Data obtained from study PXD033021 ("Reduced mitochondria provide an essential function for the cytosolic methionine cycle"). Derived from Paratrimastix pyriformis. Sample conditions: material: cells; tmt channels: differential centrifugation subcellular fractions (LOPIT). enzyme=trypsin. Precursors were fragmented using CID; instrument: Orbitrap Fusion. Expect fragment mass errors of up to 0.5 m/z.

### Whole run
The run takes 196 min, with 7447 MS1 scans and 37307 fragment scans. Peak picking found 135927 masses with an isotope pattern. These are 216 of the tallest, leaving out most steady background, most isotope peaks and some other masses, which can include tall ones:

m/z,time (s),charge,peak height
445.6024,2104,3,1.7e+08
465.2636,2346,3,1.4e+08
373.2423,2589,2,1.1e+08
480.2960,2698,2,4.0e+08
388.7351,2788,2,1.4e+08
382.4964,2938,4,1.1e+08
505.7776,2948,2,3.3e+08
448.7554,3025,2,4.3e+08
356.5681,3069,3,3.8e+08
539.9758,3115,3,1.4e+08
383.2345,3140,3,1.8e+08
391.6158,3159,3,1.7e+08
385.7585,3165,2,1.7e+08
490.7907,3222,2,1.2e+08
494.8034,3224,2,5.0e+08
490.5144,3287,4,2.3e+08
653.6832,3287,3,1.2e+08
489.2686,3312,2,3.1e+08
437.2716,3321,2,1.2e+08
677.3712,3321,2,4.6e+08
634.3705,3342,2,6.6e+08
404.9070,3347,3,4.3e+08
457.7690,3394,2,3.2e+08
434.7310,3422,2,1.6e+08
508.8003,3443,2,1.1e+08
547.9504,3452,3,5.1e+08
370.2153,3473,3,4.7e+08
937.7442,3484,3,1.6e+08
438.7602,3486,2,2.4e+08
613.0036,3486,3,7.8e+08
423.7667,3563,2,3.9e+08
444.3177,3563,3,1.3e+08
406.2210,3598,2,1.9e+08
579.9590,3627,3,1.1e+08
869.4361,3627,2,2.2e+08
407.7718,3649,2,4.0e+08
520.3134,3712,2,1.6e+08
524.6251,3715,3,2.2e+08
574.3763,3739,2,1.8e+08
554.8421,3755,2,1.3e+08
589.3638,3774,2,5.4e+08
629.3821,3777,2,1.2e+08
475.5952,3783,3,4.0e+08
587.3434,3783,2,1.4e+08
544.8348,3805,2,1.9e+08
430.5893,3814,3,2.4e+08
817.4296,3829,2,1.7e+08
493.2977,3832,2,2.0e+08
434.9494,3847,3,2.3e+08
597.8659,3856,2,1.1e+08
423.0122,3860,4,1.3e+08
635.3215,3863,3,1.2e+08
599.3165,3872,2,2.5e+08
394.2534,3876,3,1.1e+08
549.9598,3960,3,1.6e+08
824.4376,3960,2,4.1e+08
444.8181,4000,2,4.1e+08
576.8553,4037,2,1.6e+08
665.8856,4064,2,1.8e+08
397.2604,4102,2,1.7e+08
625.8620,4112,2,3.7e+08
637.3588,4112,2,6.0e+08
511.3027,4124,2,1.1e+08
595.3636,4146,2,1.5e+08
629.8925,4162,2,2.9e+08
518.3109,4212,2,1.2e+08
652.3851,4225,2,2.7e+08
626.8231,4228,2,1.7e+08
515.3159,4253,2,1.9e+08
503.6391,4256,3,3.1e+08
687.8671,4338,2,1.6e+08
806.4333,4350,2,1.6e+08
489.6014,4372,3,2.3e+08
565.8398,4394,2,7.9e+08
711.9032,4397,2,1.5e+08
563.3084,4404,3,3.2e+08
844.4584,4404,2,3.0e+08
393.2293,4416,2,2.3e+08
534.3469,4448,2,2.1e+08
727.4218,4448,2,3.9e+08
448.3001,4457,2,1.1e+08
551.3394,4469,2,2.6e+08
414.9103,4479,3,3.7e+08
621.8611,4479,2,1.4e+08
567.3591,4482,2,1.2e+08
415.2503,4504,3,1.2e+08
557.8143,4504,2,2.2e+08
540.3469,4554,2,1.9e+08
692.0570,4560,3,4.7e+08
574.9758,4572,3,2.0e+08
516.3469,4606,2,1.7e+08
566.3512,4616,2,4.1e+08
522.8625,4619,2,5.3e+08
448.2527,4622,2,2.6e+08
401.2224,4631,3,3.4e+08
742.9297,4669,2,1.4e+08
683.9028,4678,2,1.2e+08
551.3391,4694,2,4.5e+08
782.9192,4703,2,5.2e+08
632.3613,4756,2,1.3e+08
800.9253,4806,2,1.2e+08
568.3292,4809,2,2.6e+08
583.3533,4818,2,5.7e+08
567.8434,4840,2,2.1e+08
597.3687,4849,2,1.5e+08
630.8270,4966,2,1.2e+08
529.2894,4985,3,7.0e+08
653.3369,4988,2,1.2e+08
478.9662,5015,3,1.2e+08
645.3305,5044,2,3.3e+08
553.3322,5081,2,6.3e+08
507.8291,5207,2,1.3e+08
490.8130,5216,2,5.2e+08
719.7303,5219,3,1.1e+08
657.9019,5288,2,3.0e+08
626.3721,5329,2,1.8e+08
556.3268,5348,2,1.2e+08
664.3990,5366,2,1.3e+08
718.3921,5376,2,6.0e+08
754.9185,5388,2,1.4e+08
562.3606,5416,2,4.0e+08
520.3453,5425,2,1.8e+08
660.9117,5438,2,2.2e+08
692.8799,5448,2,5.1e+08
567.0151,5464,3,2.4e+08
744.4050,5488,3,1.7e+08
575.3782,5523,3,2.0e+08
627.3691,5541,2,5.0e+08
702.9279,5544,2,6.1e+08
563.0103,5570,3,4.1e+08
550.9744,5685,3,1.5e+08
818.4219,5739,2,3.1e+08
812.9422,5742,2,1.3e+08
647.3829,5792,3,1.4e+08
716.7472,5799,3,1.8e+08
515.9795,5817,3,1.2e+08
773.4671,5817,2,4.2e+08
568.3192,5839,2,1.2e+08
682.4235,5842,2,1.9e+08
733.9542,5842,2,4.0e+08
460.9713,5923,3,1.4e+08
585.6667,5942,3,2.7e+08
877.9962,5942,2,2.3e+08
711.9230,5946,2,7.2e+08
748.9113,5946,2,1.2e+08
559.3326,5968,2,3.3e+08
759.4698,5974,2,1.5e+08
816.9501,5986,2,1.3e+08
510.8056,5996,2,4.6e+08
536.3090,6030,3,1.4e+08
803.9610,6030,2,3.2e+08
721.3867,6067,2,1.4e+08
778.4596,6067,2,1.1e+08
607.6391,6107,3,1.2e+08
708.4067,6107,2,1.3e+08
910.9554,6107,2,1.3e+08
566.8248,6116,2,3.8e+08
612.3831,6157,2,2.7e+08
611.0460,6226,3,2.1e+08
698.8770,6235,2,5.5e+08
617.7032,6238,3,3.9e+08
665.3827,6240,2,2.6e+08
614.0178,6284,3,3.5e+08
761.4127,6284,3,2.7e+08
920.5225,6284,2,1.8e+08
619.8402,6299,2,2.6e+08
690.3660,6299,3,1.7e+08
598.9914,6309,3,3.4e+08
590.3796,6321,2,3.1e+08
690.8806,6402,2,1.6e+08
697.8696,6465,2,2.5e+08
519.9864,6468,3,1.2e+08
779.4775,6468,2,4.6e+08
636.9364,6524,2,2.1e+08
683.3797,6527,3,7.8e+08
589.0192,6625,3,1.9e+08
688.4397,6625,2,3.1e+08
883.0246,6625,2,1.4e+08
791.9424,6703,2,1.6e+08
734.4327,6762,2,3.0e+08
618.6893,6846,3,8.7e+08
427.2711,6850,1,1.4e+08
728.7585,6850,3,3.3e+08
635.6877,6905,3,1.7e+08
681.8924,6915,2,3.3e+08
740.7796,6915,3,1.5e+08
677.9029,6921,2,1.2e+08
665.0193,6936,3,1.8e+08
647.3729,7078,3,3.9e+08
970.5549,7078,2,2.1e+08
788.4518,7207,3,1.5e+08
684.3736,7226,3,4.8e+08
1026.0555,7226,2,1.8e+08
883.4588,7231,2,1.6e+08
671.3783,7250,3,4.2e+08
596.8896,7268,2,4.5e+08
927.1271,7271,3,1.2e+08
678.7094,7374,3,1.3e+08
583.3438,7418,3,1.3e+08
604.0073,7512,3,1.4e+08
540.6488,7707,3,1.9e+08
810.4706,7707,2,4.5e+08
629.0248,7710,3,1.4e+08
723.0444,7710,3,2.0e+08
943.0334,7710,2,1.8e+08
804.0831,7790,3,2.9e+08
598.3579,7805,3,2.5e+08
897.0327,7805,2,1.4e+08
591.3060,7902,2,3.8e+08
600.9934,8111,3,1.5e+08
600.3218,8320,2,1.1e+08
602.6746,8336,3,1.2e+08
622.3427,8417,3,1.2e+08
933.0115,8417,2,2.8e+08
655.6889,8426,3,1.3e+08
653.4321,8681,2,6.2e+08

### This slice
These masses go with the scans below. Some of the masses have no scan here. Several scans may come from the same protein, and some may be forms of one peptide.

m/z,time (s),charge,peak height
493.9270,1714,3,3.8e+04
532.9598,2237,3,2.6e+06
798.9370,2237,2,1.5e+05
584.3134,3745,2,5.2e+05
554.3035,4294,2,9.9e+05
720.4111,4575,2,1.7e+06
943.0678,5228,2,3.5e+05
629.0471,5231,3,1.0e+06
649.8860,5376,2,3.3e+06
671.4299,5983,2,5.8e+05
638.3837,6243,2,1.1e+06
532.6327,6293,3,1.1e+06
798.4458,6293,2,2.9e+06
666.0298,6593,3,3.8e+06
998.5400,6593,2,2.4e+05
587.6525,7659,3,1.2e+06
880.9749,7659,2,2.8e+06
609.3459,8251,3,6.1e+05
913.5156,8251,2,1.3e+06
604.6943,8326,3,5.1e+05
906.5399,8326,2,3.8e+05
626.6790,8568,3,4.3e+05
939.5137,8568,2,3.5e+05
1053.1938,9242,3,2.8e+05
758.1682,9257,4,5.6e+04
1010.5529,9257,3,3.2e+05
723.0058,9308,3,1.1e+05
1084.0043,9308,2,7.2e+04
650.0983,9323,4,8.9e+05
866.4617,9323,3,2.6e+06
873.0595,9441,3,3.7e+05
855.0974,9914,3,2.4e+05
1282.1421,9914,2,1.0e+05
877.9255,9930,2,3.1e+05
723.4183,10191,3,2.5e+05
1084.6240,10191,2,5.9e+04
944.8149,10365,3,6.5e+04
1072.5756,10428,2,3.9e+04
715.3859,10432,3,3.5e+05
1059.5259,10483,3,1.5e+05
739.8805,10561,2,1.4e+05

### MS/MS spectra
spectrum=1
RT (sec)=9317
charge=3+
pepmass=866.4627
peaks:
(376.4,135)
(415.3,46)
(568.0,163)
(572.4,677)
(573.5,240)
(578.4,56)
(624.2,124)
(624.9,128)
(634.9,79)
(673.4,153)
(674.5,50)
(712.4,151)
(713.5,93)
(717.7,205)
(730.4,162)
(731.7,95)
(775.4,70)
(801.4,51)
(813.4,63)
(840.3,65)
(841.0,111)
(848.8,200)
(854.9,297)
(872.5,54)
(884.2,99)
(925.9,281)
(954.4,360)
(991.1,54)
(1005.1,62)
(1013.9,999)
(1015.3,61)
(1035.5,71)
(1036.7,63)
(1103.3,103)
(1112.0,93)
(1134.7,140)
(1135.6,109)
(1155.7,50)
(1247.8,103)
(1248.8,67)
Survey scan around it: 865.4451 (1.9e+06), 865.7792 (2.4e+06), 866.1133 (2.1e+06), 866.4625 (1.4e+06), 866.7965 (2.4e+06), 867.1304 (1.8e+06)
What each peak is:
376.4 y_1 +K[TMT6plex]
572.4 y_3 +PV
673.4 y_4 +T
730.4 y_5 +G
801.4 b_5
872.5 b_6 +A
1035.5 b_7 +Y
1134.7 b_8 +V
568.0 b_8^2
1247.8 b_9 +L
624.2 b_9^2
717.7 b_10^2 +W
884.2 b_13^2 +DMS
1013.9 b_16^2 +TGT
1112.0 b_18^2 +PV
712.4 y_5-H2O
813.4 y_6-H2O
954.4 b_15-H2O^2
573.5 y_3+i
674.5 y_4+i
1135.6 b_8+i
1248.8 b_9+i
Proposed peptide: [TMT6plex]-NQESIAYVLWDMSTGTPVK[TMT6plex]
Estimated confidence: near certain
Protein: Dipeptidyl aminopeptidase B (PAPYR_5203, A0ABQ8UI67)

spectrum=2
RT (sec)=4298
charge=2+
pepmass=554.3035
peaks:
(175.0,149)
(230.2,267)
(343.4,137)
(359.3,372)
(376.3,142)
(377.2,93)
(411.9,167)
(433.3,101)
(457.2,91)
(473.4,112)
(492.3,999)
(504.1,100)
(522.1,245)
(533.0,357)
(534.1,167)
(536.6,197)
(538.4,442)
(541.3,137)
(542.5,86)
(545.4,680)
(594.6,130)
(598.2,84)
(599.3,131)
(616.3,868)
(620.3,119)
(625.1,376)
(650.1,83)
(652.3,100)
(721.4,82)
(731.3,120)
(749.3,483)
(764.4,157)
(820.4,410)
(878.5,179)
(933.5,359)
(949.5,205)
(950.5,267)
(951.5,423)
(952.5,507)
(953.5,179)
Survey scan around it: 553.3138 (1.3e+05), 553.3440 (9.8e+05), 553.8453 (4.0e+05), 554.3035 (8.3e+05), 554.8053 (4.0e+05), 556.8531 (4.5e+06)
What each peak is:
175.0 y_1 +R
359.3 y_3 +AL
616.3 y_5 +QE
731.3 y_6 +D
377.2 b_1 +[TMT6plex]-F
492.3 b_2 +D
620.3 b_3 +Q
749.3 b_4 +E
820.4 b_5 +A
933.5 b_6 +L
599.3 y_5-NH3
721.4 a_4
545.4 parent-H2O^2
Proposed peptide: [TMT6plex]-FDQEALR
Estimated confidence: very likely
Protein: Armadillo-type protein (PAPYR_1914, A0ABQ8URK1)

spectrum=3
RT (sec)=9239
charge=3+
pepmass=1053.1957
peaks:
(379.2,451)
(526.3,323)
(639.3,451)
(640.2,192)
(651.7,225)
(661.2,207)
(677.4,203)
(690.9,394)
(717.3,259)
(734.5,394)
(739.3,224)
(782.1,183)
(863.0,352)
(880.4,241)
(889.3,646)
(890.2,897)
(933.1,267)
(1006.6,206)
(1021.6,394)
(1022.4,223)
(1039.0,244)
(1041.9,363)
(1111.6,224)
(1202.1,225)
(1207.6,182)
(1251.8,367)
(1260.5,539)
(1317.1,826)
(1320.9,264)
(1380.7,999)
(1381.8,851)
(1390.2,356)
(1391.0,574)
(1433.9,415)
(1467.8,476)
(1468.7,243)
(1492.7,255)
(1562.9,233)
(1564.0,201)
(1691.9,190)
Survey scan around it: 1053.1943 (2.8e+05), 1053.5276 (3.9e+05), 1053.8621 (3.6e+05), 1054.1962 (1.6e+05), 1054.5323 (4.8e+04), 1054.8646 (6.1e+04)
What each peak is:
379.2 y_3 +GFR
526.3 y_4 +F
639.3 y_5 +L
1111.6 y_9
1380.7 y_12 +PTA
690.9 y_12^2
1467.8 y_13 +S
863.0 y_15^2 +EQ
677.4 b_5
734.5 b_6 +G
1006.6 b_10
1207.6 b_13 +GGS
1320.9 b_14 +L
661.2 b_14^2
1433.9 b_15 +L
717.3 b_15^2
1562.9 b_16 +E
782.1 b_16^2
889.3 b_18^2 +QS
1260.5 b_25^2
1317.1 b_26^2 +L
1390.2 b_27^2 +F
1492.7 b_29^2 +GF
1039.0 y_19-H2O^2
880.4 b_18-H2O^2
640.2 y_5+i
1381.8 y_12+i
1468.7 y_13+i
1564.0 b_16+i
Proposed peptide: [TMT6plex]-FGSGVGGSGAGGSLLEQSPTADEEVLFGFR
Estimated confidence: very likely
Protein: B box-type domain-containing protein (PAPYR_3762, A0ABQ8ULH0)

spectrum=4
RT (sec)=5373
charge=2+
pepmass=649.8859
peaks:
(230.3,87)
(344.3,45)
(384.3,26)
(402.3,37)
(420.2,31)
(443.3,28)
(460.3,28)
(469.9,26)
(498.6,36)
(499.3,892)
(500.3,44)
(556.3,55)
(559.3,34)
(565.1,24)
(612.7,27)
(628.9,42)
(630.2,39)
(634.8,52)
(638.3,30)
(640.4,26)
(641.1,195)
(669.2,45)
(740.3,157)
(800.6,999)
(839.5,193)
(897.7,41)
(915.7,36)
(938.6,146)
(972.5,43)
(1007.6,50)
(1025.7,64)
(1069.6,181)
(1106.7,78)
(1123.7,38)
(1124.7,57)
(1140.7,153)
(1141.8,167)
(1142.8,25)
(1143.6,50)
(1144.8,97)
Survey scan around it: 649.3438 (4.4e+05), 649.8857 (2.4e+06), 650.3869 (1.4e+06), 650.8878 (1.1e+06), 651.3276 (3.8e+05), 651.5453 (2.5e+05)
What each peak is:
460.3 y_4
559.3 y_5 +V
800.6 y_8 +GLA
915.7 y_9 +D
972.5 y_10 +G
384.3 b_2 +[TMT6plex]-PG
499.3 b_3 +D
556.3 b_4 +G
669.2 b_5 +L
740.3 b_6 +A
839.5 b_7 +V
938.6 b_8 +V
1025.7 b_9 +S
1124.7 b_10 +V
344.3 y_3-NH3
443.3 y_4-NH3
897.7 y_9-H2O
1007.6 b_9-H2O
1106.7 b_10-H2O
641.1 parent-H2O^2
500.3 b_3+i
Proposed peptide: [TMT6plex]-PGDGLAVVSVR
Estimated confidence: near certain
Protein: Dipeptidyl aminopeptidase B (PAPYR_5203, A0ABQ8UI67)

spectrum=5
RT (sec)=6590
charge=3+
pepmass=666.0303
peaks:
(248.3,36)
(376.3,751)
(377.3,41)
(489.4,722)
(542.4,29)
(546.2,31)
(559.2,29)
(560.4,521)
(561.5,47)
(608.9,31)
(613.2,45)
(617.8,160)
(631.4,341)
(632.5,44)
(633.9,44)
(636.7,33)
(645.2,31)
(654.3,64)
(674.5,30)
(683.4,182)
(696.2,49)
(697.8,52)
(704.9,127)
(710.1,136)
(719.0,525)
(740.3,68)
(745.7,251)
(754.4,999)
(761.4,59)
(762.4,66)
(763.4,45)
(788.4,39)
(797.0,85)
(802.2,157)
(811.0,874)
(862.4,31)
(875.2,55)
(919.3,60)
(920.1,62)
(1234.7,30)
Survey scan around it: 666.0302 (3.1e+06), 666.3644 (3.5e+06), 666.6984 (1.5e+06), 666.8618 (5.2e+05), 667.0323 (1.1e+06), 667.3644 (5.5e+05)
What each peak is:
376.3 y_1 +K[TMT6plex]
489.4 y_2 +L
560.4 y_3 +A
631.4 y_4 +A
762.4 y_5 +M
788.4 y_12^2
862.4 b_8
1234.7 b_11 +EDQ
683.4 b_12^2 +M
719.0 b_13^2 +A
754.4 b_14^2 +A
811.0 b_15^2 +L
542.4 y_3-H2O
674.5 b_12-H2O^2
710.1 b_13-H2O^2
617.8 b_11^2 or y_9^2
745.7 b_14-H2O^2 or b_14-NH3^2
802.2 b_15-H2O^2 or b_15-NH3^2
377.3 y_1+i
561.5 y_3+i
632.5 y_4+i
Proposed peptide: NHLGVLEVEDQMAALK[TMT6plex]
Estimated confidence: near certain
Protein: Dipeptidyl aminopeptidase B (PAPYR_5203, A0ABQ8UI67)

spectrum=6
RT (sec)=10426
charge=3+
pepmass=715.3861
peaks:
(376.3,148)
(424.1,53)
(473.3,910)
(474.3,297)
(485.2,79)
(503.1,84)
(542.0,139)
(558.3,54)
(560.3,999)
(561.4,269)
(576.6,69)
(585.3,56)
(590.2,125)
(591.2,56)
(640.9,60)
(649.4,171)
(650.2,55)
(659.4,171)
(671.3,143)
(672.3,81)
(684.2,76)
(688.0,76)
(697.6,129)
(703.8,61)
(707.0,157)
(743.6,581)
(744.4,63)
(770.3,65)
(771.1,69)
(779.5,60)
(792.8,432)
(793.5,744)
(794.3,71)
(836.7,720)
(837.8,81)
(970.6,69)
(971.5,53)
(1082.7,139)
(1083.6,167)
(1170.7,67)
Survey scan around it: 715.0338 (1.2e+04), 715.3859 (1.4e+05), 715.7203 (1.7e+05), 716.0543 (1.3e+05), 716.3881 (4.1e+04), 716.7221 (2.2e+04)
What each peak is:
376.3 y_1 +K[TMT6plex]
473.3 y_2 +P
560.3 y_3 +S
659.4 y_4 +V
688.0 y_11^2
558.3 b_4
671.3 b_5 +I
770.3 b_6 +V
485.2 b_8^2 +QA
1082.7 b_9 +L
542.0 b_9^2
585.3 b_10^2 +S
649.4 b_11^2 +Q
743.6 b_13^2 +MG
792.8 b_14^2 +V
836.7 b_15^2 +S
474.3 y_2+i
561.4 y_3+i
672.3 b_5+i
Proposed peptide: [Acetyl]-MQQQIVQALSQMGVSPK[TMT6plex]
Estimated confidence: near certain
Protein: Armadillo-type protein (PAPYR_1914, A0ABQ8URK1)

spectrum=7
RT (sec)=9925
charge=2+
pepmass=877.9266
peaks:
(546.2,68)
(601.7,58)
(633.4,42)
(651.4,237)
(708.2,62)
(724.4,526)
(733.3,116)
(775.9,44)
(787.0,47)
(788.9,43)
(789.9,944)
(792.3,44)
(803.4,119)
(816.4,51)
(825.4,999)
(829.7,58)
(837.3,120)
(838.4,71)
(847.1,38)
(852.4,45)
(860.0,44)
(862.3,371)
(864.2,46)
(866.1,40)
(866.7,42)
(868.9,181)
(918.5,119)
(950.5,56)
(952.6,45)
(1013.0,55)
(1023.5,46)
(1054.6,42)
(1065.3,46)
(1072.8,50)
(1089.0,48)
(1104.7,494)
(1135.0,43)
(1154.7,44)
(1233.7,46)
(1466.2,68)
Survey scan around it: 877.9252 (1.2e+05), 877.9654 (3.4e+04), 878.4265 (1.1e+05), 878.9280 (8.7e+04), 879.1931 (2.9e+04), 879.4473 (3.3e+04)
What each peak is:
651.4 y_6
837.3 y_7 +W
952.6 y_8 +D
1154.7 y_10 +AM
803.4 b_5
918.5 b_6 +D
1104.7 b_7 +W
633.4 y_6-H2O
868.9 parent-H2O^2
838.4 y_7+i
Proposed peptide: [TMT6plex]-NAWAMDWPTYLAS
Estimated confidence: likely
Protein: Dipeptidyl aminopeptidase B (PAPYR_5203, A0ABQ8UI67), if the peptide is right

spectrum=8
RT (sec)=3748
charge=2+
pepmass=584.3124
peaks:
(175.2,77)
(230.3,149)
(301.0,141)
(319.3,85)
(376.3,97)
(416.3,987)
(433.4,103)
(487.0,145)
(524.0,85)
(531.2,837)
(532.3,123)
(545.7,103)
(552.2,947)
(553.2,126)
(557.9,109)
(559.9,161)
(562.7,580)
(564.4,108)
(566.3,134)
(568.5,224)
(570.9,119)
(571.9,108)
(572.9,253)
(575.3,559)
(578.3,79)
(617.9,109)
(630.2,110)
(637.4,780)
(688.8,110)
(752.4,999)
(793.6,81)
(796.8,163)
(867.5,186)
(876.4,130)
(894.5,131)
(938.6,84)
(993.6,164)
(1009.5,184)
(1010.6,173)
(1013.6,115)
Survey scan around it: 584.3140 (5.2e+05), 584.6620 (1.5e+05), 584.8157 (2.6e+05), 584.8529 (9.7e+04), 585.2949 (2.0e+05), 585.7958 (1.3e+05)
What each peak is:
175.2 y_1 +R
637.4 y_5
319.3 y_5^2
752.4 y_6 +D
867.5 y_7 +N[Deamidated]
416.3 b_2 +[TMT6plex]-AN[Deamidated]
531.2 b_3 +D
630.2 b_4 +V
894.5 b_6 +YT
993.6 b_7 +V
876.4 b_6-H2O
575.3 parent-H2O^2
532.3 b_3+i
Proposed peptide: [TMT6plex]-AN[Deamidated]DVYTVR
Estimated confidence: near certain
Protein: Dipeptidyl aminopeptidase B (PAPYR_5203, A0ABQ8UI67)

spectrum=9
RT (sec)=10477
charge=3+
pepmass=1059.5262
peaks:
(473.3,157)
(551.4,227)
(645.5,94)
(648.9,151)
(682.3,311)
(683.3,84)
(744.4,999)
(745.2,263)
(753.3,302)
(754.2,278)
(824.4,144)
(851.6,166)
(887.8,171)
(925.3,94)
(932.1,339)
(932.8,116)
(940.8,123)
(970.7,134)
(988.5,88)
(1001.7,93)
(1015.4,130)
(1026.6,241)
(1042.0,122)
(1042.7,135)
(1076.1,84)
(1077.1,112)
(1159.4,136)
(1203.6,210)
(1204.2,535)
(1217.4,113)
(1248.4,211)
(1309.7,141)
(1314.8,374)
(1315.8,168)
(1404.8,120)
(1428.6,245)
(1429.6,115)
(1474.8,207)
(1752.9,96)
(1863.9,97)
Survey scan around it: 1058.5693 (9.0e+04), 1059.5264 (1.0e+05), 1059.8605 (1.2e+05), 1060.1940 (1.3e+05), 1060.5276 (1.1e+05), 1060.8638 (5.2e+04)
What each peak is:
551.4 y_4
682.3 y_5 +M
753.3 y_6 +A
824.4 y_7 +A
925.3 y_8 +T
1474.8 y_13
932.1 y_16^2 +PQY
988.5 y_17^2 +L
1217.4 y_21^2
473.3 b_2 +[TMT6plex]-DQ
645.5 b_4 +TA
744.4 b_5 +V
940.8 b_7 +PV
1314.8 b_10 +C[Carbamidomethyl]TL
887.8 b_14^2
1076.1 b_17^2 +YDV
1248.4 b_21^2
1428.6 b_24^2 +MQT
1203.6 b_20-H2O^2
1026.6 y_9 or b_16^2
683.3 y_5+i
745.2 b_5+i
1315.8 b_10+i
Proposed peptide: [TMT6plex]-DQTAVPVC[Carbamidomethyl]TLPQYAYDVTTAAMQTFR
Estimated confidence: near certain
Protein: Dipeptidyl aminopeptidase B (PAPYR_5203, A0ABQ8UI67)

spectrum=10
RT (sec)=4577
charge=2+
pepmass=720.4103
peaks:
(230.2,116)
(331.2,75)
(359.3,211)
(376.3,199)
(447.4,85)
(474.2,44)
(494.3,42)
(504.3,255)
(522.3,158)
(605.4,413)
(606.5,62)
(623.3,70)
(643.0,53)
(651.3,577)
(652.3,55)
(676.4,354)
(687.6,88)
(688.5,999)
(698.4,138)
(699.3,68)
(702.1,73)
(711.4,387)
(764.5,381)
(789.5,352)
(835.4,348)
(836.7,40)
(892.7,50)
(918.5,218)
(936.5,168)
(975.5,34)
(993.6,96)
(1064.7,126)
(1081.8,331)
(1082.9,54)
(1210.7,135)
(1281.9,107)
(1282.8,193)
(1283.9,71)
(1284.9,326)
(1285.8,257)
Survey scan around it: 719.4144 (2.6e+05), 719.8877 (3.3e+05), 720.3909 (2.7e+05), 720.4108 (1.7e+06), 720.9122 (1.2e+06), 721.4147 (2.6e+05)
What each peak is:
376.3 y_1 +K[TMT6plex]
447.4 y_2 +A
605.4 y_4 +TG
676.4 y_5 +A
789.5 y_6 +L
918.5 y_7 +E
1081.8 y_8 +Y
359.3 b_1 +[TMT6plex]-E
522.3 b_2 +Y
651.3 b_3 +E
764.5 b_4 +L
835.4 b_5 +A
936.5 b_6 +T
993.6 b_7 +G
975.5 b_7-H2O
331.2 a_1
494.3 a_2
623.3 a_3
504.3 y_3 or b_2-H2O
1064.7 b_8 or y_8-NH3
711.4 parent-H2O^2
606.5 y_4+i
652.3 b_3+i
1082.9 y_8+i
Proposed peptide: [TMT6plex]-EYELATGAK[TMT6plex]
Estimated confidence: near certain
Protein: ISWI chromatin-remodeling complex ATPase CHR17 (PAPYR_5612, A0ABQ8UHC0)

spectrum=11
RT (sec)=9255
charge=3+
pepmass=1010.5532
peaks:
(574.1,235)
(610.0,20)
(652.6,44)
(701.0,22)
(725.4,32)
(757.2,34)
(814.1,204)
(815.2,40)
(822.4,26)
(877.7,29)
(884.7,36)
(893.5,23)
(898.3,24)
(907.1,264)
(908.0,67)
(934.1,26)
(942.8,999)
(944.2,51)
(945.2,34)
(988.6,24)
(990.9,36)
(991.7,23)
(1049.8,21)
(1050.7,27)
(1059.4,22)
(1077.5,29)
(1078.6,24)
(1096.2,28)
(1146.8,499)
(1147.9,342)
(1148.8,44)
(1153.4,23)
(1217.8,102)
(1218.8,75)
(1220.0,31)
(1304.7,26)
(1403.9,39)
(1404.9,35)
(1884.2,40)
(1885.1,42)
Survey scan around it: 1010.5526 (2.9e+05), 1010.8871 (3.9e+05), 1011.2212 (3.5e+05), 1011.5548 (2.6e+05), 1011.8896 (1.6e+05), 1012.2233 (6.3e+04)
What each peak is:
725.4 y_7
1049.8 y_10 +PLN
1146.8 y_11 +P
574.1 y_11^2
1217.8 y_12 +A
1403.9 y_13 +W
822.4 b_5
1077.5 b_8 +PAS
652.6 b_10^2 +PE
701.0 b_11^2 +P
814.1 b_13^2 +LL
907.1 b_14^2 +W
1884.2 b_15 +A
942.8 b_15^2
898.3 b_14-H2O^2
1078.6 b_8+i
1147.9 y_11+i
1218.8 y_12+i
1404.9 y_13+i
1885.1 b_15+i
Proposed peptide: [TMT6plex]-HPDQDPASPEPLLWAPPLNPGLLGLR
Estimated confidence: very likely
Protein: B box-type domain-containing protein (PAPYR_3762, A0ABQ8ULH0)

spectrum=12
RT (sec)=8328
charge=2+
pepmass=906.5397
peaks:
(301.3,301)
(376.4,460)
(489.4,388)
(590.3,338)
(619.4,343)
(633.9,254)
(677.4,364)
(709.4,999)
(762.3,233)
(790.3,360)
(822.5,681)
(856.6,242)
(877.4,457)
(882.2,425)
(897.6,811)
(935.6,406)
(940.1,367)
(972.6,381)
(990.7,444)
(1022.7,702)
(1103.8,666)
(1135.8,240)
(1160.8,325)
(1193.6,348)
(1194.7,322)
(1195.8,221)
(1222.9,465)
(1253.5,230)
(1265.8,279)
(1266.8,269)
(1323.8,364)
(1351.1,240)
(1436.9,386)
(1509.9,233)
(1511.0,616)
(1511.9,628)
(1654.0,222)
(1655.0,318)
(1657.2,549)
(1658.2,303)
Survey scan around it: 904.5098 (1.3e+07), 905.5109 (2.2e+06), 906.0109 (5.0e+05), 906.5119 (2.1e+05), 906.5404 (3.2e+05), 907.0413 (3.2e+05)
What each peak is:
376.4 y_1 +K[TMT6plex]
489.4 y_2 +L
709.4 y_4 +GY
822.5 y_5 +L
935.6 y_6 +I
1022.7 y_7 +S
1135.8 y_8 +I
1222.9 y_9 +S
1351.1 y_10 +Q
590.3 b_3 +[TMT6plex]-TMQ
677.4 b_4 +S
790.3 b_5 +I
877.4 b_6 +S
990.7 b_7 +I
1103.8 b_8 +L
1160.8 b_9 +G
1323.8 b_10 +Y
1436.9 b_11 +L
972.6 b_7-H2O
762.3 a_5
897.6 parent-H2O^2
Proposed peptide: [TMT6plex]-TMQSISILGYLK[TMT6plex]
Estimated confidence: near certain
Protein: ISWI chromatin-remodeling complex ATPase CHR17 (PAPYR_5612, A0ABQ8UHC0)

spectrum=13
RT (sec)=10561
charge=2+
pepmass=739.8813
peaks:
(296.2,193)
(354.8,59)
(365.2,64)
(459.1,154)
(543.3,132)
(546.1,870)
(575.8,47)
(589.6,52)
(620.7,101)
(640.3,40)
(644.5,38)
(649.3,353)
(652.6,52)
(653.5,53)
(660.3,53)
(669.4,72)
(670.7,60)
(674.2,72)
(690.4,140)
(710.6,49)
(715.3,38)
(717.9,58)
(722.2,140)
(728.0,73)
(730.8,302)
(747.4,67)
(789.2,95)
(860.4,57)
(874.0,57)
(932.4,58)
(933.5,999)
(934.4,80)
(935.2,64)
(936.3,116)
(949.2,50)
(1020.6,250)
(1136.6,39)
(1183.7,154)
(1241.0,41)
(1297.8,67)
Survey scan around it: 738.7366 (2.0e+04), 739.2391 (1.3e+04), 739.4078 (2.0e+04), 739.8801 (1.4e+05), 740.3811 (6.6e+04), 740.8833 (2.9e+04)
What each peak is:
296.2 y_3 +GGY
459.1 y_4 +Y
546.1 y_5 +S
789.2 y_7 +GW
936.3 y_8 +F
1136.6 y_10 +SI
543.3 b_3 +[TMT6plex]-LSI
690.4 b_4 +F
747.4 b_5 +G
933.5 b_6 +W
1020.6 b_7 +S
1183.7 b_8 +Y
1297.8 b_10 +GG
730.8 parent-H2O^2
934.4 b_6+i
Proposed peptide: [TMT6plex]-LSIFGWSYGGY
Estimated confidence: near certain
Protein: Dipeptidyl aminopeptidase B (PAPYR_5203, A0ABQ8UI67)

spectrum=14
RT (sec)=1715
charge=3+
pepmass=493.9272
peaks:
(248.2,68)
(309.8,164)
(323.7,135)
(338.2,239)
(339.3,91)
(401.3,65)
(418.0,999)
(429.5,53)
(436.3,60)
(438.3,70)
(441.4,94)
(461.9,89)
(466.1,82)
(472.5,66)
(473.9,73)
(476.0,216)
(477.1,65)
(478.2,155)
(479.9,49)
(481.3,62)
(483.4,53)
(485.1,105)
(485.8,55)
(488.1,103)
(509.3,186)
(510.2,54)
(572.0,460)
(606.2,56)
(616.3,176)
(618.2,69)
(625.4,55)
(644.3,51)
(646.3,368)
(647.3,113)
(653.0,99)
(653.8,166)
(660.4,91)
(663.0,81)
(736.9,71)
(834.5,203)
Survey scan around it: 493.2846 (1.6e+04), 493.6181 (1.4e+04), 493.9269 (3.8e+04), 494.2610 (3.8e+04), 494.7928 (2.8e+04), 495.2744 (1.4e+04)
What each peak is:
338.2 y_2 +YR
834.5 y_7
418.0 y_7^2
438.3 b_2 +[TMT6plex]-HA
509.3 b_3 +A
646.3 b_4 +H
323.7 b_4^2
572.0 b_9^2
653.8 b_10^2 +Y
481.3 a_3
488.1 parent-H2O^3
510.2 b_3+i
647.3 b_4+i
Proposed peptide: [TMT6plex]-HAAHPGNVEYR
Estimated confidence: likely
Protein: E3 ubiquitin-protein ligase hectd1 (PAPYR_4559, A0ABQ8UM16), if the peptide is right

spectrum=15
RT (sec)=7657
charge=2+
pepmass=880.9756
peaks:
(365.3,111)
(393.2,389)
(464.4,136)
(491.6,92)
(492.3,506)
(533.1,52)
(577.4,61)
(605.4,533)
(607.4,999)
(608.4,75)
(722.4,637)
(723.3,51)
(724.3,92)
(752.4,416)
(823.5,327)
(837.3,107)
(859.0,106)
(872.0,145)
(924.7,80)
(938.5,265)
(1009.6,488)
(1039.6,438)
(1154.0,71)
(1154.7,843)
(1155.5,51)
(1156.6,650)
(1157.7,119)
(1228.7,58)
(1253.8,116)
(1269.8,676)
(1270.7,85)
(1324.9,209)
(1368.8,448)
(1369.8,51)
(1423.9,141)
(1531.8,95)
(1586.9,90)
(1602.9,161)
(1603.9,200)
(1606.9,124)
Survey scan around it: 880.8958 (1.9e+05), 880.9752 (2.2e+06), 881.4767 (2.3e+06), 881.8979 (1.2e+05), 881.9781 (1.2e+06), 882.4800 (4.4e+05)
What each peak is:
607.4 y_5
722.4 y_6 +D
837.3 y_7 +D
938.5 y_8 +T
1009.6 y_9 +A
1156.6 y_10 +F
1269.8 y_11 +L
1368.8 y_12 +V
393.2 b_1 +[TMT6plex]-Y
492.3 b_2 +V
605.4 b_3 +L
752.4 b_4 +F
823.5 b_5 +A
924.7 b_6 +T
1039.6 b_7 +D
1154.7 b_8 +D
1253.8 b_9 +V
1324.9 b_10 +A
1423.9 b_11 +V
1586.9 b_12 +Y
365.3 a_1
464.4 a_2
577.4 a_3
724.3 a_4
872.0 parent-H2O^2
608.4 y_5+i
723.3 y_6+i
1155.5 b_8+i
1157.7 y_10+i
1270.7 y_11+i
1369.8 y_12+i
Proposed peptide: [TMT6plex]-YVLFATDDVAVYR
Estimated confidence: near certain
Protein: Dipeptidyl aminopeptidase B (PAPYR_5203, A0ABQ8UI67)

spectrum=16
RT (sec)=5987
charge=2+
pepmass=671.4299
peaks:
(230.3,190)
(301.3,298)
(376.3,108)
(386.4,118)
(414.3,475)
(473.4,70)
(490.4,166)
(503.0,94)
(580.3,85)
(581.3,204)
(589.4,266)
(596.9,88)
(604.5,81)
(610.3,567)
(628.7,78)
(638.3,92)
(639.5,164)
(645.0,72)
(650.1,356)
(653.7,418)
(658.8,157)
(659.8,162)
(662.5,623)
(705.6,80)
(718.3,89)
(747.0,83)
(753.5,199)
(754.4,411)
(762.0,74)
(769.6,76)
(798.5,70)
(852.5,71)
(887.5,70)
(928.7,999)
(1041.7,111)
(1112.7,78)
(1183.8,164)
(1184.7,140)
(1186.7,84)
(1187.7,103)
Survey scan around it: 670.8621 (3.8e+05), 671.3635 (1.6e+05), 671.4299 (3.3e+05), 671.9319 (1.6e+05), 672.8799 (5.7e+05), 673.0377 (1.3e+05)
What each peak is:
376.3 y_1 +K[TMT6plex]
490.4 y_3 +GG
589.4 y_4 +V
718.3 y_5 +E
928.7 y_7 +PL
1041.7 y_8 +L
301.3 b_1 +[TMT6plex]-A
414.3 b_2 +L
753.5 b_5 +PLE
852.5 b_6 +V
473.4 y_3-NH3
386.4 a_2
662.5 parent-H2O^2
Proposed peptide: [TMT6plex]-ALPLEVGGK[TMT6plex]
Estimated confidence: near certain
Protein: Dipeptidyl aminopeptidase B (PAPYR_5203, A0ABQ8UI67)

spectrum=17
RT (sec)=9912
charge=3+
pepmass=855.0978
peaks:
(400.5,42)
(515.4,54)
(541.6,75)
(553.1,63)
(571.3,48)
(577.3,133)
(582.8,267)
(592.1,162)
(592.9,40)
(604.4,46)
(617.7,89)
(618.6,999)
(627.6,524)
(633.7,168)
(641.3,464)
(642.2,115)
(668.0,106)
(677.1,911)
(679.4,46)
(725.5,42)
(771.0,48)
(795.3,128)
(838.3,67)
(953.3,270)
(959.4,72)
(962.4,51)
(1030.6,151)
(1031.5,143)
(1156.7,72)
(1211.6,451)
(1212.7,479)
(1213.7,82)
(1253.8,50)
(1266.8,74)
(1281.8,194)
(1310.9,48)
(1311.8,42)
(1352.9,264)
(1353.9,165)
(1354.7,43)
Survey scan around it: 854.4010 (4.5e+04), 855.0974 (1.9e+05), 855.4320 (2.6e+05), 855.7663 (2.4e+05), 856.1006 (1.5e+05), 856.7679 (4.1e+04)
What each peak is:
641.3 y_5
1211.6 y_10
1310.9 y_11 +V
400.5 b_2 +[TMT6plex]-VA
604.4 b_4 +FG
592.1 b_9^2
1253.8 b_10 +A
627.6 b_10^2
1352.9 b_11 +V
677.1 b_11^2
725.5 b_12^2 +P
618.6 b_10-H2O^2
668.0 b_11-H2O^2
953.3 b_7 or b_16-H2O^2
642.2 y_5+i
1311.8 y_11+i
1353.9 b_11+i
Proposed peptide: [TMT6plex]-VAFGSFDQTAVPVC[Carbamidomethyl]TLPQYAY
Estimated confidence: very likely
Protein: Dipeptidyl aminopeptidase B (PAPYR_5203, A0ABQ8UI67)

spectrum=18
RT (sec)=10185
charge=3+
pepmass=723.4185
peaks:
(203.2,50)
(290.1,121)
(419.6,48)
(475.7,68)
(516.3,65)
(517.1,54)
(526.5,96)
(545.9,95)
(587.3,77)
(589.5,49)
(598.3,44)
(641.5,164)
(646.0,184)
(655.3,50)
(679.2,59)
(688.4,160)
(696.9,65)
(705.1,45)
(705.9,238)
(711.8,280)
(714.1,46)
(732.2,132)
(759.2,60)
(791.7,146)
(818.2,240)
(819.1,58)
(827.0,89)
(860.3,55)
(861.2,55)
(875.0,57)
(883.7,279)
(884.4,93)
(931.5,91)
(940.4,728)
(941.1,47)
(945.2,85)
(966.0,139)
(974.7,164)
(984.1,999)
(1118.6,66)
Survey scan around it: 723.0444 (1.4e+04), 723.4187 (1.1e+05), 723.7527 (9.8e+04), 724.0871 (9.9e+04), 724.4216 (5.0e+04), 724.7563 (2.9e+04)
What each peak is:
203.2 y_2 +PS
290.1 y_3 +S
516.3 y_5 +LL
587.3 y_6 +A
688.4 y_7 +T
860.3 y_9 +TA
641.5 b_5
526.5 b_9^2
598.3 b_11^2 +GS
705.9 b_13^2 +LT
791.7 b_15^2 +AT
827.0 b_16^2 +A
883.7 b_17^2 +L
940.4 b_18^2 +L
545.9 b_10-H2O^2
589.5 b_11-H2O^2
646.0 b_12-H2O^2
732.2 b_14-H2O^2
818.2 b_16-H2O^2
974.7 b_19-H2O^2
931.5 b_18-H2O^2 or b_18-NH3^2
Proposed peptide: [TMT6plex]-AGSPVPVLTGSLTATALLSPS
Estimated confidence: very likely
Protein: Dipeptidyl aminopeptidase B (PAPYR_5203, A0ABQ8UI67)

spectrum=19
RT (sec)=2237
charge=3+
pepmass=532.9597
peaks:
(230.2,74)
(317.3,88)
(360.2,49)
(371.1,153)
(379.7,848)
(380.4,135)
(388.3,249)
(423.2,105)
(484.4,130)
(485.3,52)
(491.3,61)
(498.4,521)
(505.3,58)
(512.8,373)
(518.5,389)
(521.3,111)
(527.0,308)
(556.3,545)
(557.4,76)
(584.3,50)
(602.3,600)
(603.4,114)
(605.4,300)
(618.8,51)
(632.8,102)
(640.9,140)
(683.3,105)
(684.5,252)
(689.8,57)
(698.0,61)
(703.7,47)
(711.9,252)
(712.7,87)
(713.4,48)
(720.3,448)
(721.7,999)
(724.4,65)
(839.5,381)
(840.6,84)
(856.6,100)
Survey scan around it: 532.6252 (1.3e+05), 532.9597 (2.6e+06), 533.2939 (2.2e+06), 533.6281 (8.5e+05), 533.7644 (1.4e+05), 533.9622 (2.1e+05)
What each peak is:
505.3 y_5
602.3 y_6 +P
379.7 y_7^2 +R
521.3 y_10^2 +PAD
605.4 y_12^2 +PA
640.9 y_13^2 +A
317.3 b_1 +[TMT6plex]-S
388.3 b_2 +A
556.3 b_4 +PA
724.4 b_6 +PA
839.5 b_7 +D
498.4 b_8^2 +R
632.8 b_11^2 +PTA
683.3 b_12^2 +T
711.9 b_13^2 +G
584.3 y_6-H2O
360.2 a_2
527.0 parent-H2O^3
557.4 b_4+i
603.4 y_6+i
840.6 b_7+i
Proposed peptide: [TMT6plex]-SAPAPADRPTATGR
Estimated confidence: near certain
Protein: ISWI chromatin-remodeling complex ATPase CHR17 (PAPYR_5612, A0ABQ8UHC0)

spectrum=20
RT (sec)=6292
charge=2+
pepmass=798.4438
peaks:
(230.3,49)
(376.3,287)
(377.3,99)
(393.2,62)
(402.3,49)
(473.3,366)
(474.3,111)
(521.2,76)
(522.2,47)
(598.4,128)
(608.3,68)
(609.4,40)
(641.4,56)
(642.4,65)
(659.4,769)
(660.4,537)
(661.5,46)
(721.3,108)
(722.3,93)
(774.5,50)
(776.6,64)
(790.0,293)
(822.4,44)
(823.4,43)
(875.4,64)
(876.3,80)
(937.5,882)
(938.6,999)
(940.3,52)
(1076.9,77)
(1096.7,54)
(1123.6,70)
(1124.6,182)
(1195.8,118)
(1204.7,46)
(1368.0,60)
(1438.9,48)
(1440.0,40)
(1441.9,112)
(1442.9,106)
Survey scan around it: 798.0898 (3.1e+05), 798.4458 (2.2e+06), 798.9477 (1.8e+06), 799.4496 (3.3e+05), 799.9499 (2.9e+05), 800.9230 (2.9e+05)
What each peak is:
376.3 y_1 +K[TMT6plex]
473.3 y_2 +P
659.4 y_3 +W
774.5 y_4 +D
875.4 y_5 +T
393.2 b_1 +[TMT6plex]-Y
521.2 b_2 +Q
608.3 b_3 +S
721.3 b_4 +L
822.4 b_5 +T
937.5 b_6 +D
1123.6 b_7 +W
641.4 y_3-H2O
642.4 y_3-NH3
377.3 y_1+i
474.3 y_2+i
Proposed peptide: [TMT6plex]-YQSLTDWPK[TMT6plex]
Estimated confidence: near certain
Protein: ISWI chromatin-remodeling complex ATPase CHR17 (PAPYR_5612, A0ABQ8UHC0)

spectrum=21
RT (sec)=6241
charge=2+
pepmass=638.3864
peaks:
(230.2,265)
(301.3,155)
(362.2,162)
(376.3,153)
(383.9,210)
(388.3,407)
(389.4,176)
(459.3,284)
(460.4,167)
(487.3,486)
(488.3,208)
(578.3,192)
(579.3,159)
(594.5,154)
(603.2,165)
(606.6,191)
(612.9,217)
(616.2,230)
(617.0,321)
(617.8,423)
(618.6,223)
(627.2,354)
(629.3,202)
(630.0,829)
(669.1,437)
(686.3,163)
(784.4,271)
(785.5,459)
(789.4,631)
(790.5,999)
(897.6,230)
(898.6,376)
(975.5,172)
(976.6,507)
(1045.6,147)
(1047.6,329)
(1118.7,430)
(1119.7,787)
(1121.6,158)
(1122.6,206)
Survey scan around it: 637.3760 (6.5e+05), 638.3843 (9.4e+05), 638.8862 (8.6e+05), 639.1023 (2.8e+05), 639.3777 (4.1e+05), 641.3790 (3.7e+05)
What each peak is:
789.4 y_7
975.5 y_9 +SV
301.3 b_1 +[TMT6plex]-A
388.3 b_2 +S
487.3 b_3 +V
784.4 b_6 +PTV
897.6 b_7 +I
362.2 y_3-NH3
459.3 a_3
629.3 parent-H2O^2
Proposed peptide: [TMT6plex]-ASVPTVIFGR
Estimated confidence: near certain
Protein: Dipeptidyl aminopeptidase B (PAPYR_5203, A0ABQ8UI67)

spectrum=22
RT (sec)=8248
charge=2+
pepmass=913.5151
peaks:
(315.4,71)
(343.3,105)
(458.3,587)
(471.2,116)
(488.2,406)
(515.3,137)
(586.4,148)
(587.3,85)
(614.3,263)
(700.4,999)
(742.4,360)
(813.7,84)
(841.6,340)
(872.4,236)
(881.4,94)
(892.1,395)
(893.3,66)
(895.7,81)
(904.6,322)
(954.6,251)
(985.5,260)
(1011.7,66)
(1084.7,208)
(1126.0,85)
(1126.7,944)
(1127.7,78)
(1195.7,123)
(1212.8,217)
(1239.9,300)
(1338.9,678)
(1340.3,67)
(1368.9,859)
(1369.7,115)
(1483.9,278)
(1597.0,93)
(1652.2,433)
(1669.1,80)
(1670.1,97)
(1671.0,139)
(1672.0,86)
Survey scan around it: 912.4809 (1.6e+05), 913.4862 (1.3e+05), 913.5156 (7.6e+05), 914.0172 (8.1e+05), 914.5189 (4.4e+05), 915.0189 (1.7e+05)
What each peak is:
488.2 y_4
700.4 y_6 +IV
872.4 y_8 +GD
985.5 y_9 +L
1084.7 y_10 +V
1212.8 y_11 +Q
1368.9 y_13 +GV
1483.9 y_14 +D
343.3 b_1 +[TMT6plex]-L
458.3 b_2 +D
515.3 b_3 +G
614.3 b_4 +V
742.4 b_5 +Q
841.6 b_6 +V
954.6 b_7 +L
1011.7 b_8 +G
1126.7 b_9 +D
1239.9 b_10 +I
1338.9 b_11 +V
1652.2 b_14 +PTD
471.2 y_4-NH3
1195.7 y_11-NH3
315.4 a_1
586.4 a_4
813.7 a_6
904.6 parent-H2O^2
1127.7 b_9+i
1369.7 y_13+i
Proposed peptide: [TMT6plex]-LDGVQVLGDIVPTDR
Estimated confidence: near certain
Protein: Armadillo-type protein (PAPYR_1914, A0ABQ8URK1)

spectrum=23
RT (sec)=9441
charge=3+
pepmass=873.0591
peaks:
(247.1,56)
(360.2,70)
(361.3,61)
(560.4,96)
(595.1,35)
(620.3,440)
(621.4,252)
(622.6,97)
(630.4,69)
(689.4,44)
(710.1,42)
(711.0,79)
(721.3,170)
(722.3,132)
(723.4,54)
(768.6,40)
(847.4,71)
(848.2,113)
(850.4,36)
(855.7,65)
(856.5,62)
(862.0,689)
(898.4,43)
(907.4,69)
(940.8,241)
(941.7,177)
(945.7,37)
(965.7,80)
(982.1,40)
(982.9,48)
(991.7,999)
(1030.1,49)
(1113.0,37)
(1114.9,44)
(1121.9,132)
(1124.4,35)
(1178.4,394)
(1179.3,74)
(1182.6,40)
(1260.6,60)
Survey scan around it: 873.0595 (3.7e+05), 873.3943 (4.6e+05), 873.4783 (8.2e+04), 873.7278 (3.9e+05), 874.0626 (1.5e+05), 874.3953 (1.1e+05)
What each peak is: -
Proposed peptide: unassigned

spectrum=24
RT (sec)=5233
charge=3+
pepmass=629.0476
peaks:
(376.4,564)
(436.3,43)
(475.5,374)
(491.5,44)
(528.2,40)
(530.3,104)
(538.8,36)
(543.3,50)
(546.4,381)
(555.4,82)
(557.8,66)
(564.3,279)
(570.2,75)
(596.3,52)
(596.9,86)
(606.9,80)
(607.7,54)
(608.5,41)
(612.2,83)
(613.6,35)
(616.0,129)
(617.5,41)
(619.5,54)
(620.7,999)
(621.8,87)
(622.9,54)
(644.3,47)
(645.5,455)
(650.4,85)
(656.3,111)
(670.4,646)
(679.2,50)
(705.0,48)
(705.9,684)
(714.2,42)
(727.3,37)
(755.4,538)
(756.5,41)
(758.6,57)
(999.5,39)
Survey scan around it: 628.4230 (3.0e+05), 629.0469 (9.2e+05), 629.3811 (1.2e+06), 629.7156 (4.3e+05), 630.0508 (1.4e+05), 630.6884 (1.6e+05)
What each peak is:
376.4 y_1 +K[TMT6plex]
475.5 y_2 +V
546.4 y_3 +A
645.5 y_4 +V
758.6 y_5 +I
436.3 b_6^2
999.5 b_7 +Q
564.3 b_8^2 +Q
620.7 b_9^2 +I
670.4 b_10^2 +V
705.9 b_11^2 +A
755.4 b_12^2 +V
613.6 y_9-H2O^2
491.5 b_7-H2O^2
555.4 b_8-H2O^2
612.2 b_9-H2O^2
Proposed peptide: [TMT6plex]-AINNQTQQIVAVK[TMT6plex]
Estimated confidence: near certain
Protein: non-specific serine/threonine protein kinase (PAPYR_1020, A0ABQ8UW92)

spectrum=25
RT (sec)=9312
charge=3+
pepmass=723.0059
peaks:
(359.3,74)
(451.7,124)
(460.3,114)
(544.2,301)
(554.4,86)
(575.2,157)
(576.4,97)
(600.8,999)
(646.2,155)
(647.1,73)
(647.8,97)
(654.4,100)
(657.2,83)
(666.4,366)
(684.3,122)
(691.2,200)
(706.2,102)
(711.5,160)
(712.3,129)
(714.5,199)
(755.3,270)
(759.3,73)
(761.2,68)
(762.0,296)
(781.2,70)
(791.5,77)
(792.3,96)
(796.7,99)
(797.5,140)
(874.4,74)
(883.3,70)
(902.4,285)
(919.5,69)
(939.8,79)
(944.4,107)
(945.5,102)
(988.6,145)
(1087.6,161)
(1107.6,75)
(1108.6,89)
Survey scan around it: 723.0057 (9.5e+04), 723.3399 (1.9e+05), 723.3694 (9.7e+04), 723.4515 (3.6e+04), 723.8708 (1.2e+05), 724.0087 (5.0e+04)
What each peak is:
460.3 y_4
575.2 y_5 +D
646.2 y_6 +A
759.3 y_7 +L
874.4 y_8 +D
781.2 b_5
944.4 b_6 +Y
1107.6 b_7 +Y
554.4 b_7^2
647.8 b_8^2 +W
761.2 b_10^2 +DL
796.7 b_11^2 +A
883.3 b_13^2 +DG
939.8 b_14^2 +L
647.1 y_6+i
Proposed peptide: [TMT6plex]-FMDSAYYWDLADGLDR
Estimated confidence: very likely
Protein: Uncharacterized protein (PAPYR_10142, A0ABQ8UCF4)

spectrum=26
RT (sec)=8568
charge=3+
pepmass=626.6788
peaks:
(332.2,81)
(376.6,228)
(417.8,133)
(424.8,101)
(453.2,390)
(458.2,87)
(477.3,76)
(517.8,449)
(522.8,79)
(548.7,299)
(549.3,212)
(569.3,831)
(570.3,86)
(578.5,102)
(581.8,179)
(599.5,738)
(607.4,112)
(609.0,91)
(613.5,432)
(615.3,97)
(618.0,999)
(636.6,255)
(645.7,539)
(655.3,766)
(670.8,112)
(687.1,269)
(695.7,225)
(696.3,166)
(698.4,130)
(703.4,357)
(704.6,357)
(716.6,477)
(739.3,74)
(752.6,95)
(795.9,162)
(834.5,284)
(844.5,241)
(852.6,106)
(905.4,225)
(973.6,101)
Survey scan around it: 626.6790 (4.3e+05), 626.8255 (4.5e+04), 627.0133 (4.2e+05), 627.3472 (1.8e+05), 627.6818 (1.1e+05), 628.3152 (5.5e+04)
What each peak is:
569.3 y_5
716.6 y_6 +F
844.5 y_7 +Q
973.6 y_8 +E
522.8 y_9^2 +A
703.4 b_4
834.5 b_5 +M
905.4 b_6 +A
453.2 b_6^2
517.8 b_7^2 +E
581.8 b_8^2 +Q
655.3 b_9^2 +F
739.3 b_11^2 +PA
795.9 b_12^2 +L
852.6 b_13^2 +L
698.4 y_6-H2O
570.3 y_5+i
Proposed peptide: [TMT6plex]-LC[Carbamidomethyl]TVMAEQFPALLR
Estimated confidence: very likely
Protein: Armadillo-type protein (PAPYR_1914, A0ABQ8URK1)

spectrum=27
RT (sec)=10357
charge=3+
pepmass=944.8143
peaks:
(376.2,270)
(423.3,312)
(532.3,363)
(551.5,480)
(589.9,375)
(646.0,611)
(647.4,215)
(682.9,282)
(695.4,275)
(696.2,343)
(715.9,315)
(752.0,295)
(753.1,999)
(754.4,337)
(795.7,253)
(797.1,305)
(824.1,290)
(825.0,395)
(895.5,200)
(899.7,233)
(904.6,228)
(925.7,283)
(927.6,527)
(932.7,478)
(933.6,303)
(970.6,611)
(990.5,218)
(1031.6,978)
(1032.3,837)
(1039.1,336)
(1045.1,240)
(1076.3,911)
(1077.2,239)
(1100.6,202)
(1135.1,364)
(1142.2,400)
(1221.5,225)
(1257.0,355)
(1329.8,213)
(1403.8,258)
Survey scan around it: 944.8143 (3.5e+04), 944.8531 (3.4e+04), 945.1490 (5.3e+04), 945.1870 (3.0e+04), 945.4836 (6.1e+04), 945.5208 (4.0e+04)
Against scan 9, this peptide measures about 344.14 Da lighter. Shared peaks include scan 9's y_4 and y_8. Moved by the same mass, divided by the ion's charge: that scan's b_10 to 970.6 (b_7 here), b_14^2 to 715.9 (b_11^2 here), b_21^2 to 1076.3 (b_18^2 here).
What each peak is:
423.3 y_3 +TFR
551.5 y_4 +Q
925.7 y_8
1403.8 y_12
1039.1 y_18^2
970.6 b_7
715.9 b_11^2
797.1 b_12^2 +Y
1076.3 b_18^2
1329.8 b_22^2
1031.6 b_17-H2O^2
Proposed peptide: [TMT6plex]-AVPVC[Carbamidomethyl]TLPQYAYDVTTAAMQTFR
Estimated confidence: very likely
Protein: Dipeptidyl aminopeptidase B (PAPYR_5203, A0ABQ8UI67)

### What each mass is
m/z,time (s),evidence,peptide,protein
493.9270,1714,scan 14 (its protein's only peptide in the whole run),[TMT6plex]-HAAHPGNVEYR (uncertain),"E3 ubiquitin-protein ligase hectd1 (A0ABQ8UM16), if the peptide is right (rests on one peptide)"
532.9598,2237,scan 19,[TMT6plex]-SAPAPADRPTATGR,ISWI chromatin-remodeling complex ATPase CHR17 (A0ABQ8UHC0)
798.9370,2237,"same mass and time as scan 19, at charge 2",[TMT6plex]-SAPAPADRPTATGR,ISWI chromatin-remodeling complex ATPase CHR17 (A0ABQ8UHC0)
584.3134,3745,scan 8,[TMT6plex]-AN[Deamidated]DVYTVR,Dipeptidyl aminopeptidase B (A0ABQ8UI67)
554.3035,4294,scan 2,[TMT6plex]-FDQEALR,Armadillo-type protein (A0ABQ8URK1)
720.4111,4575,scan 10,[TMT6plex]-EYELATGAK[TMT6plex],ISWI chromatin-remodeling complex ATPase CHR17 (A0ABQ8UHC0)
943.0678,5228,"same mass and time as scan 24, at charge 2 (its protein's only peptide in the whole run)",[TMT6plex]-AINNQTQQIVAVK[TMT6plex],non-specific serine/threonine protein kinase (A0ABQ8UW92) (rests on one peptide)
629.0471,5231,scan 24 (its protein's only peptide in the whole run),[TMT6plex]-AINNQTQQIVAVK[TMT6plex],non-specific serine/threonine protein kinase (A0ABQ8UW92) (rests on one peptide)
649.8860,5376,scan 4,[TMT6plex]-PGDGLAVVSVR,Dipeptidyl aminopeptidase B (A0ABQ8UI67)
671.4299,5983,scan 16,[TMT6plex]-ALPLEVGGK[TMT6plex],Dipeptidyl aminopeptidase B (A0ABQ8UI67)
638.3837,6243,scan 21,[TMT6plex]-ASVPTVIFGR,Dipeptidyl aminopeptidase B (A0ABQ8UI67)
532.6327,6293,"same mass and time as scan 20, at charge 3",[TMT6plex]-YQSLTDWPK[TMT6plex],ISWI chromatin-remodeling complex ATPase CHR17 (A0ABQ8UHC0)
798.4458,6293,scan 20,[TMT6plex]-YQSLTDWPK[TMT6plex],ISWI chromatin-remodeling complex ATPase CHR17 (A0ABQ8UHC0)
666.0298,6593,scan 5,NHLGVLEVEDQMAALK[TMT6plex],Dipeptidyl aminopeptidase B (A0ABQ8UI67)
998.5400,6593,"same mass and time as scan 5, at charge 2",NHLGVLEVEDQMAALK[TMT6plex],Dipeptidyl aminopeptidase B (A0ABQ8UI67)
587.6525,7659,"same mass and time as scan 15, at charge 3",[TMT6plex]-YVLFATDDVAVYR,Dipeptidyl aminopeptidase B (A0ABQ8UI67)
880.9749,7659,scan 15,[TMT6plex]-YVLFATDDVAVYR,Dipeptidyl aminopeptidase B (A0ABQ8UI67)
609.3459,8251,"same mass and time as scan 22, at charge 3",[TMT6plex]-LDGVQVLGDIVPTDR,Armadillo-type protein (A0ABQ8URK1)
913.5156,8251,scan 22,[TMT6plex]-LDGVQVLGDIVPTDR,Armadillo-type protein (A0ABQ8URK1)
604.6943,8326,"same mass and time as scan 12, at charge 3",[TMT6plex]-TMQSISILGYLK[TMT6plex],ISWI chromatin-remodeling complex ATPase CHR17 (A0ABQ8UHC0)
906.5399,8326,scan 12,[TMT6plex]-TMQSISILGYLK[TMT6plex],ISWI chromatin-remodeling complex ATPase CHR17 (A0ABQ8UHC0)
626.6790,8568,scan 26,[TMT6plex]-LC[Carbamidomethyl]TVMAEQFPALLR,Armadillo-type protein (A0ABQ8URK1)
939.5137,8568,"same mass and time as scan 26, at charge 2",[TMT6plex]-LC[Carbamidomethyl]TVMAEQFPALLR,Armadillo-type protein (A0ABQ8URK1)
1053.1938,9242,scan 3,[TMT6plex]-FGSGVGGSGAGGSLLEQSPTADEEVLFGFR,B box-type domain-containing protein (A0ABQ8ULH0)
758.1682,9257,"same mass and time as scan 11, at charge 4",[TMT6plex]-HPDQDPASPEPLLWAPPLNPGLLGLR,B box-type domain-containing protein (A0ABQ8ULH0)
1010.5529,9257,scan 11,[TMT6plex]-HPDQDPASPEPLLWAPPLNPGLLGLR,B box-type domain-containing protein (A0ABQ8ULH0)
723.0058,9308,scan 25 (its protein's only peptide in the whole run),[TMT6plex]-FMDSAYYWDLADGLDR,Uncharacterized protein (A0ABQ8UCF4) (rests on one peptide)
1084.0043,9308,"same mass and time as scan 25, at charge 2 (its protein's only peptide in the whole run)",[TMT6plex]-FMDSAYYWDLADGLDR,Uncharacterized protein (A0ABQ8UCF4) (rests on one peptide)
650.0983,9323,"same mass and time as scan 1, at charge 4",[TMT6plex]-NQESIAYVLWDMSTGTPVK[TMT6plex],Dipeptidyl aminopeptidase B (A0ABQ8UI67)
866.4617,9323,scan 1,[TMT6plex]-NQESIAYVLWDMSTGTPVK[TMT6plex],Dipeptidyl aminopeptidase B (A0ABQ8UI67)
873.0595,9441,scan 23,unassigned,-
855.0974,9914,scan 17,[TMT6plex]-VAFGSFDQTAVPVC[Carbamidomethyl]TLPQYAY,Dipeptidyl aminopeptidase B (A0ABQ8UI67)
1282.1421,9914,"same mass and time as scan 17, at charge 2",[TMT6plex]-VAFGSFDQTAVPVC[Carbamidomethyl]TLPQYAY,Dipeptidyl aminopeptidase B (A0ABQ8UI67)
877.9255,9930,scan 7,[TMT6plex]-NAWAMDWPTYLAS (uncertain),"Dipeptidyl aminopeptidase B (A0ABQ8UI67), if the peptide is right"
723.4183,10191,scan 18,[TMT6plex]-AGSPVPVLTGSLTATALLSPS,Dipeptidyl aminopeptidase B (A0ABQ8UI67)
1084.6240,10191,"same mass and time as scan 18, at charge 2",[TMT6plex]-AGSPVPVLTGSLTATALLSPS,Dipeptidyl aminopeptidase B (A0ABQ8UI67)
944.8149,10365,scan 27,[TMT6plex]-AVPVC[Carbamidomethyl]TLPQYAYDVTTAAMQTFR,Dipeptidyl aminopeptidase B (A0ABQ8UI67)
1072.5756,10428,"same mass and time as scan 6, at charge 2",[Acetyl]-MQQQIVQALSQMGVSPK[TMT6plex],Armadillo-type protein (A0ABQ8URK1)
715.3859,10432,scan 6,[Acetyl]-MQQQIVQALSQMGVSPK[TMT6plex],Armadillo-type protein (A0ABQ8URK1)
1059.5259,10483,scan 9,[TMT6plex]-DQTAVPVC[Carbamidomethyl]TLPQYAYDVTTAAMQTFR,Dipeptidyl aminopeptidase B (A0ABQ8UI67)
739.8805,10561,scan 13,[TMT6plex]-LSIFGWSYGGY,Dipeptidyl aminopeptidase B (A0ABQ8UI67)

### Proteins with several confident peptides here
- Scans 1, 4, 5, 8, 9, 13, 15, 16, 17, 18, 21 and 27: 12 peptides of Dipeptidyl aminopeptidase B (PAPYR_5203, A0ABQ8UI67). These scans cover residues 151-163, 204-221, 269-300, 304-314, 352-370, 462-491, 627-642 and 655-665 of its 817 residues. Scan 7 may belong here too.
- Scans 2, 6, 22 and 26: 4 peptides of Armadillo-type protein (PAPYR_1914, A0ABQ8URK1). These scans cover residues 1-17, 299-312, 445-451 and 988-1002 of its 1205 residues.
- Scans 3 and 11: 2 peptides of B box-type domain-containing protein (PAPYR_3762, A0ABQ8ULH0). These scans cover residues 524-553 and 612-637 of its 1145 residues.
- Scans 10, 12, 19 and 20: 4 peptides of ISWI chromatin-remodeling complex ATPase CHR17 (PAPYR_5612, A0ABQ8UHC0). These scans cover residues 209-220, 1074-1082, 1268-1281 and 1550-1558 of its 1592 residues.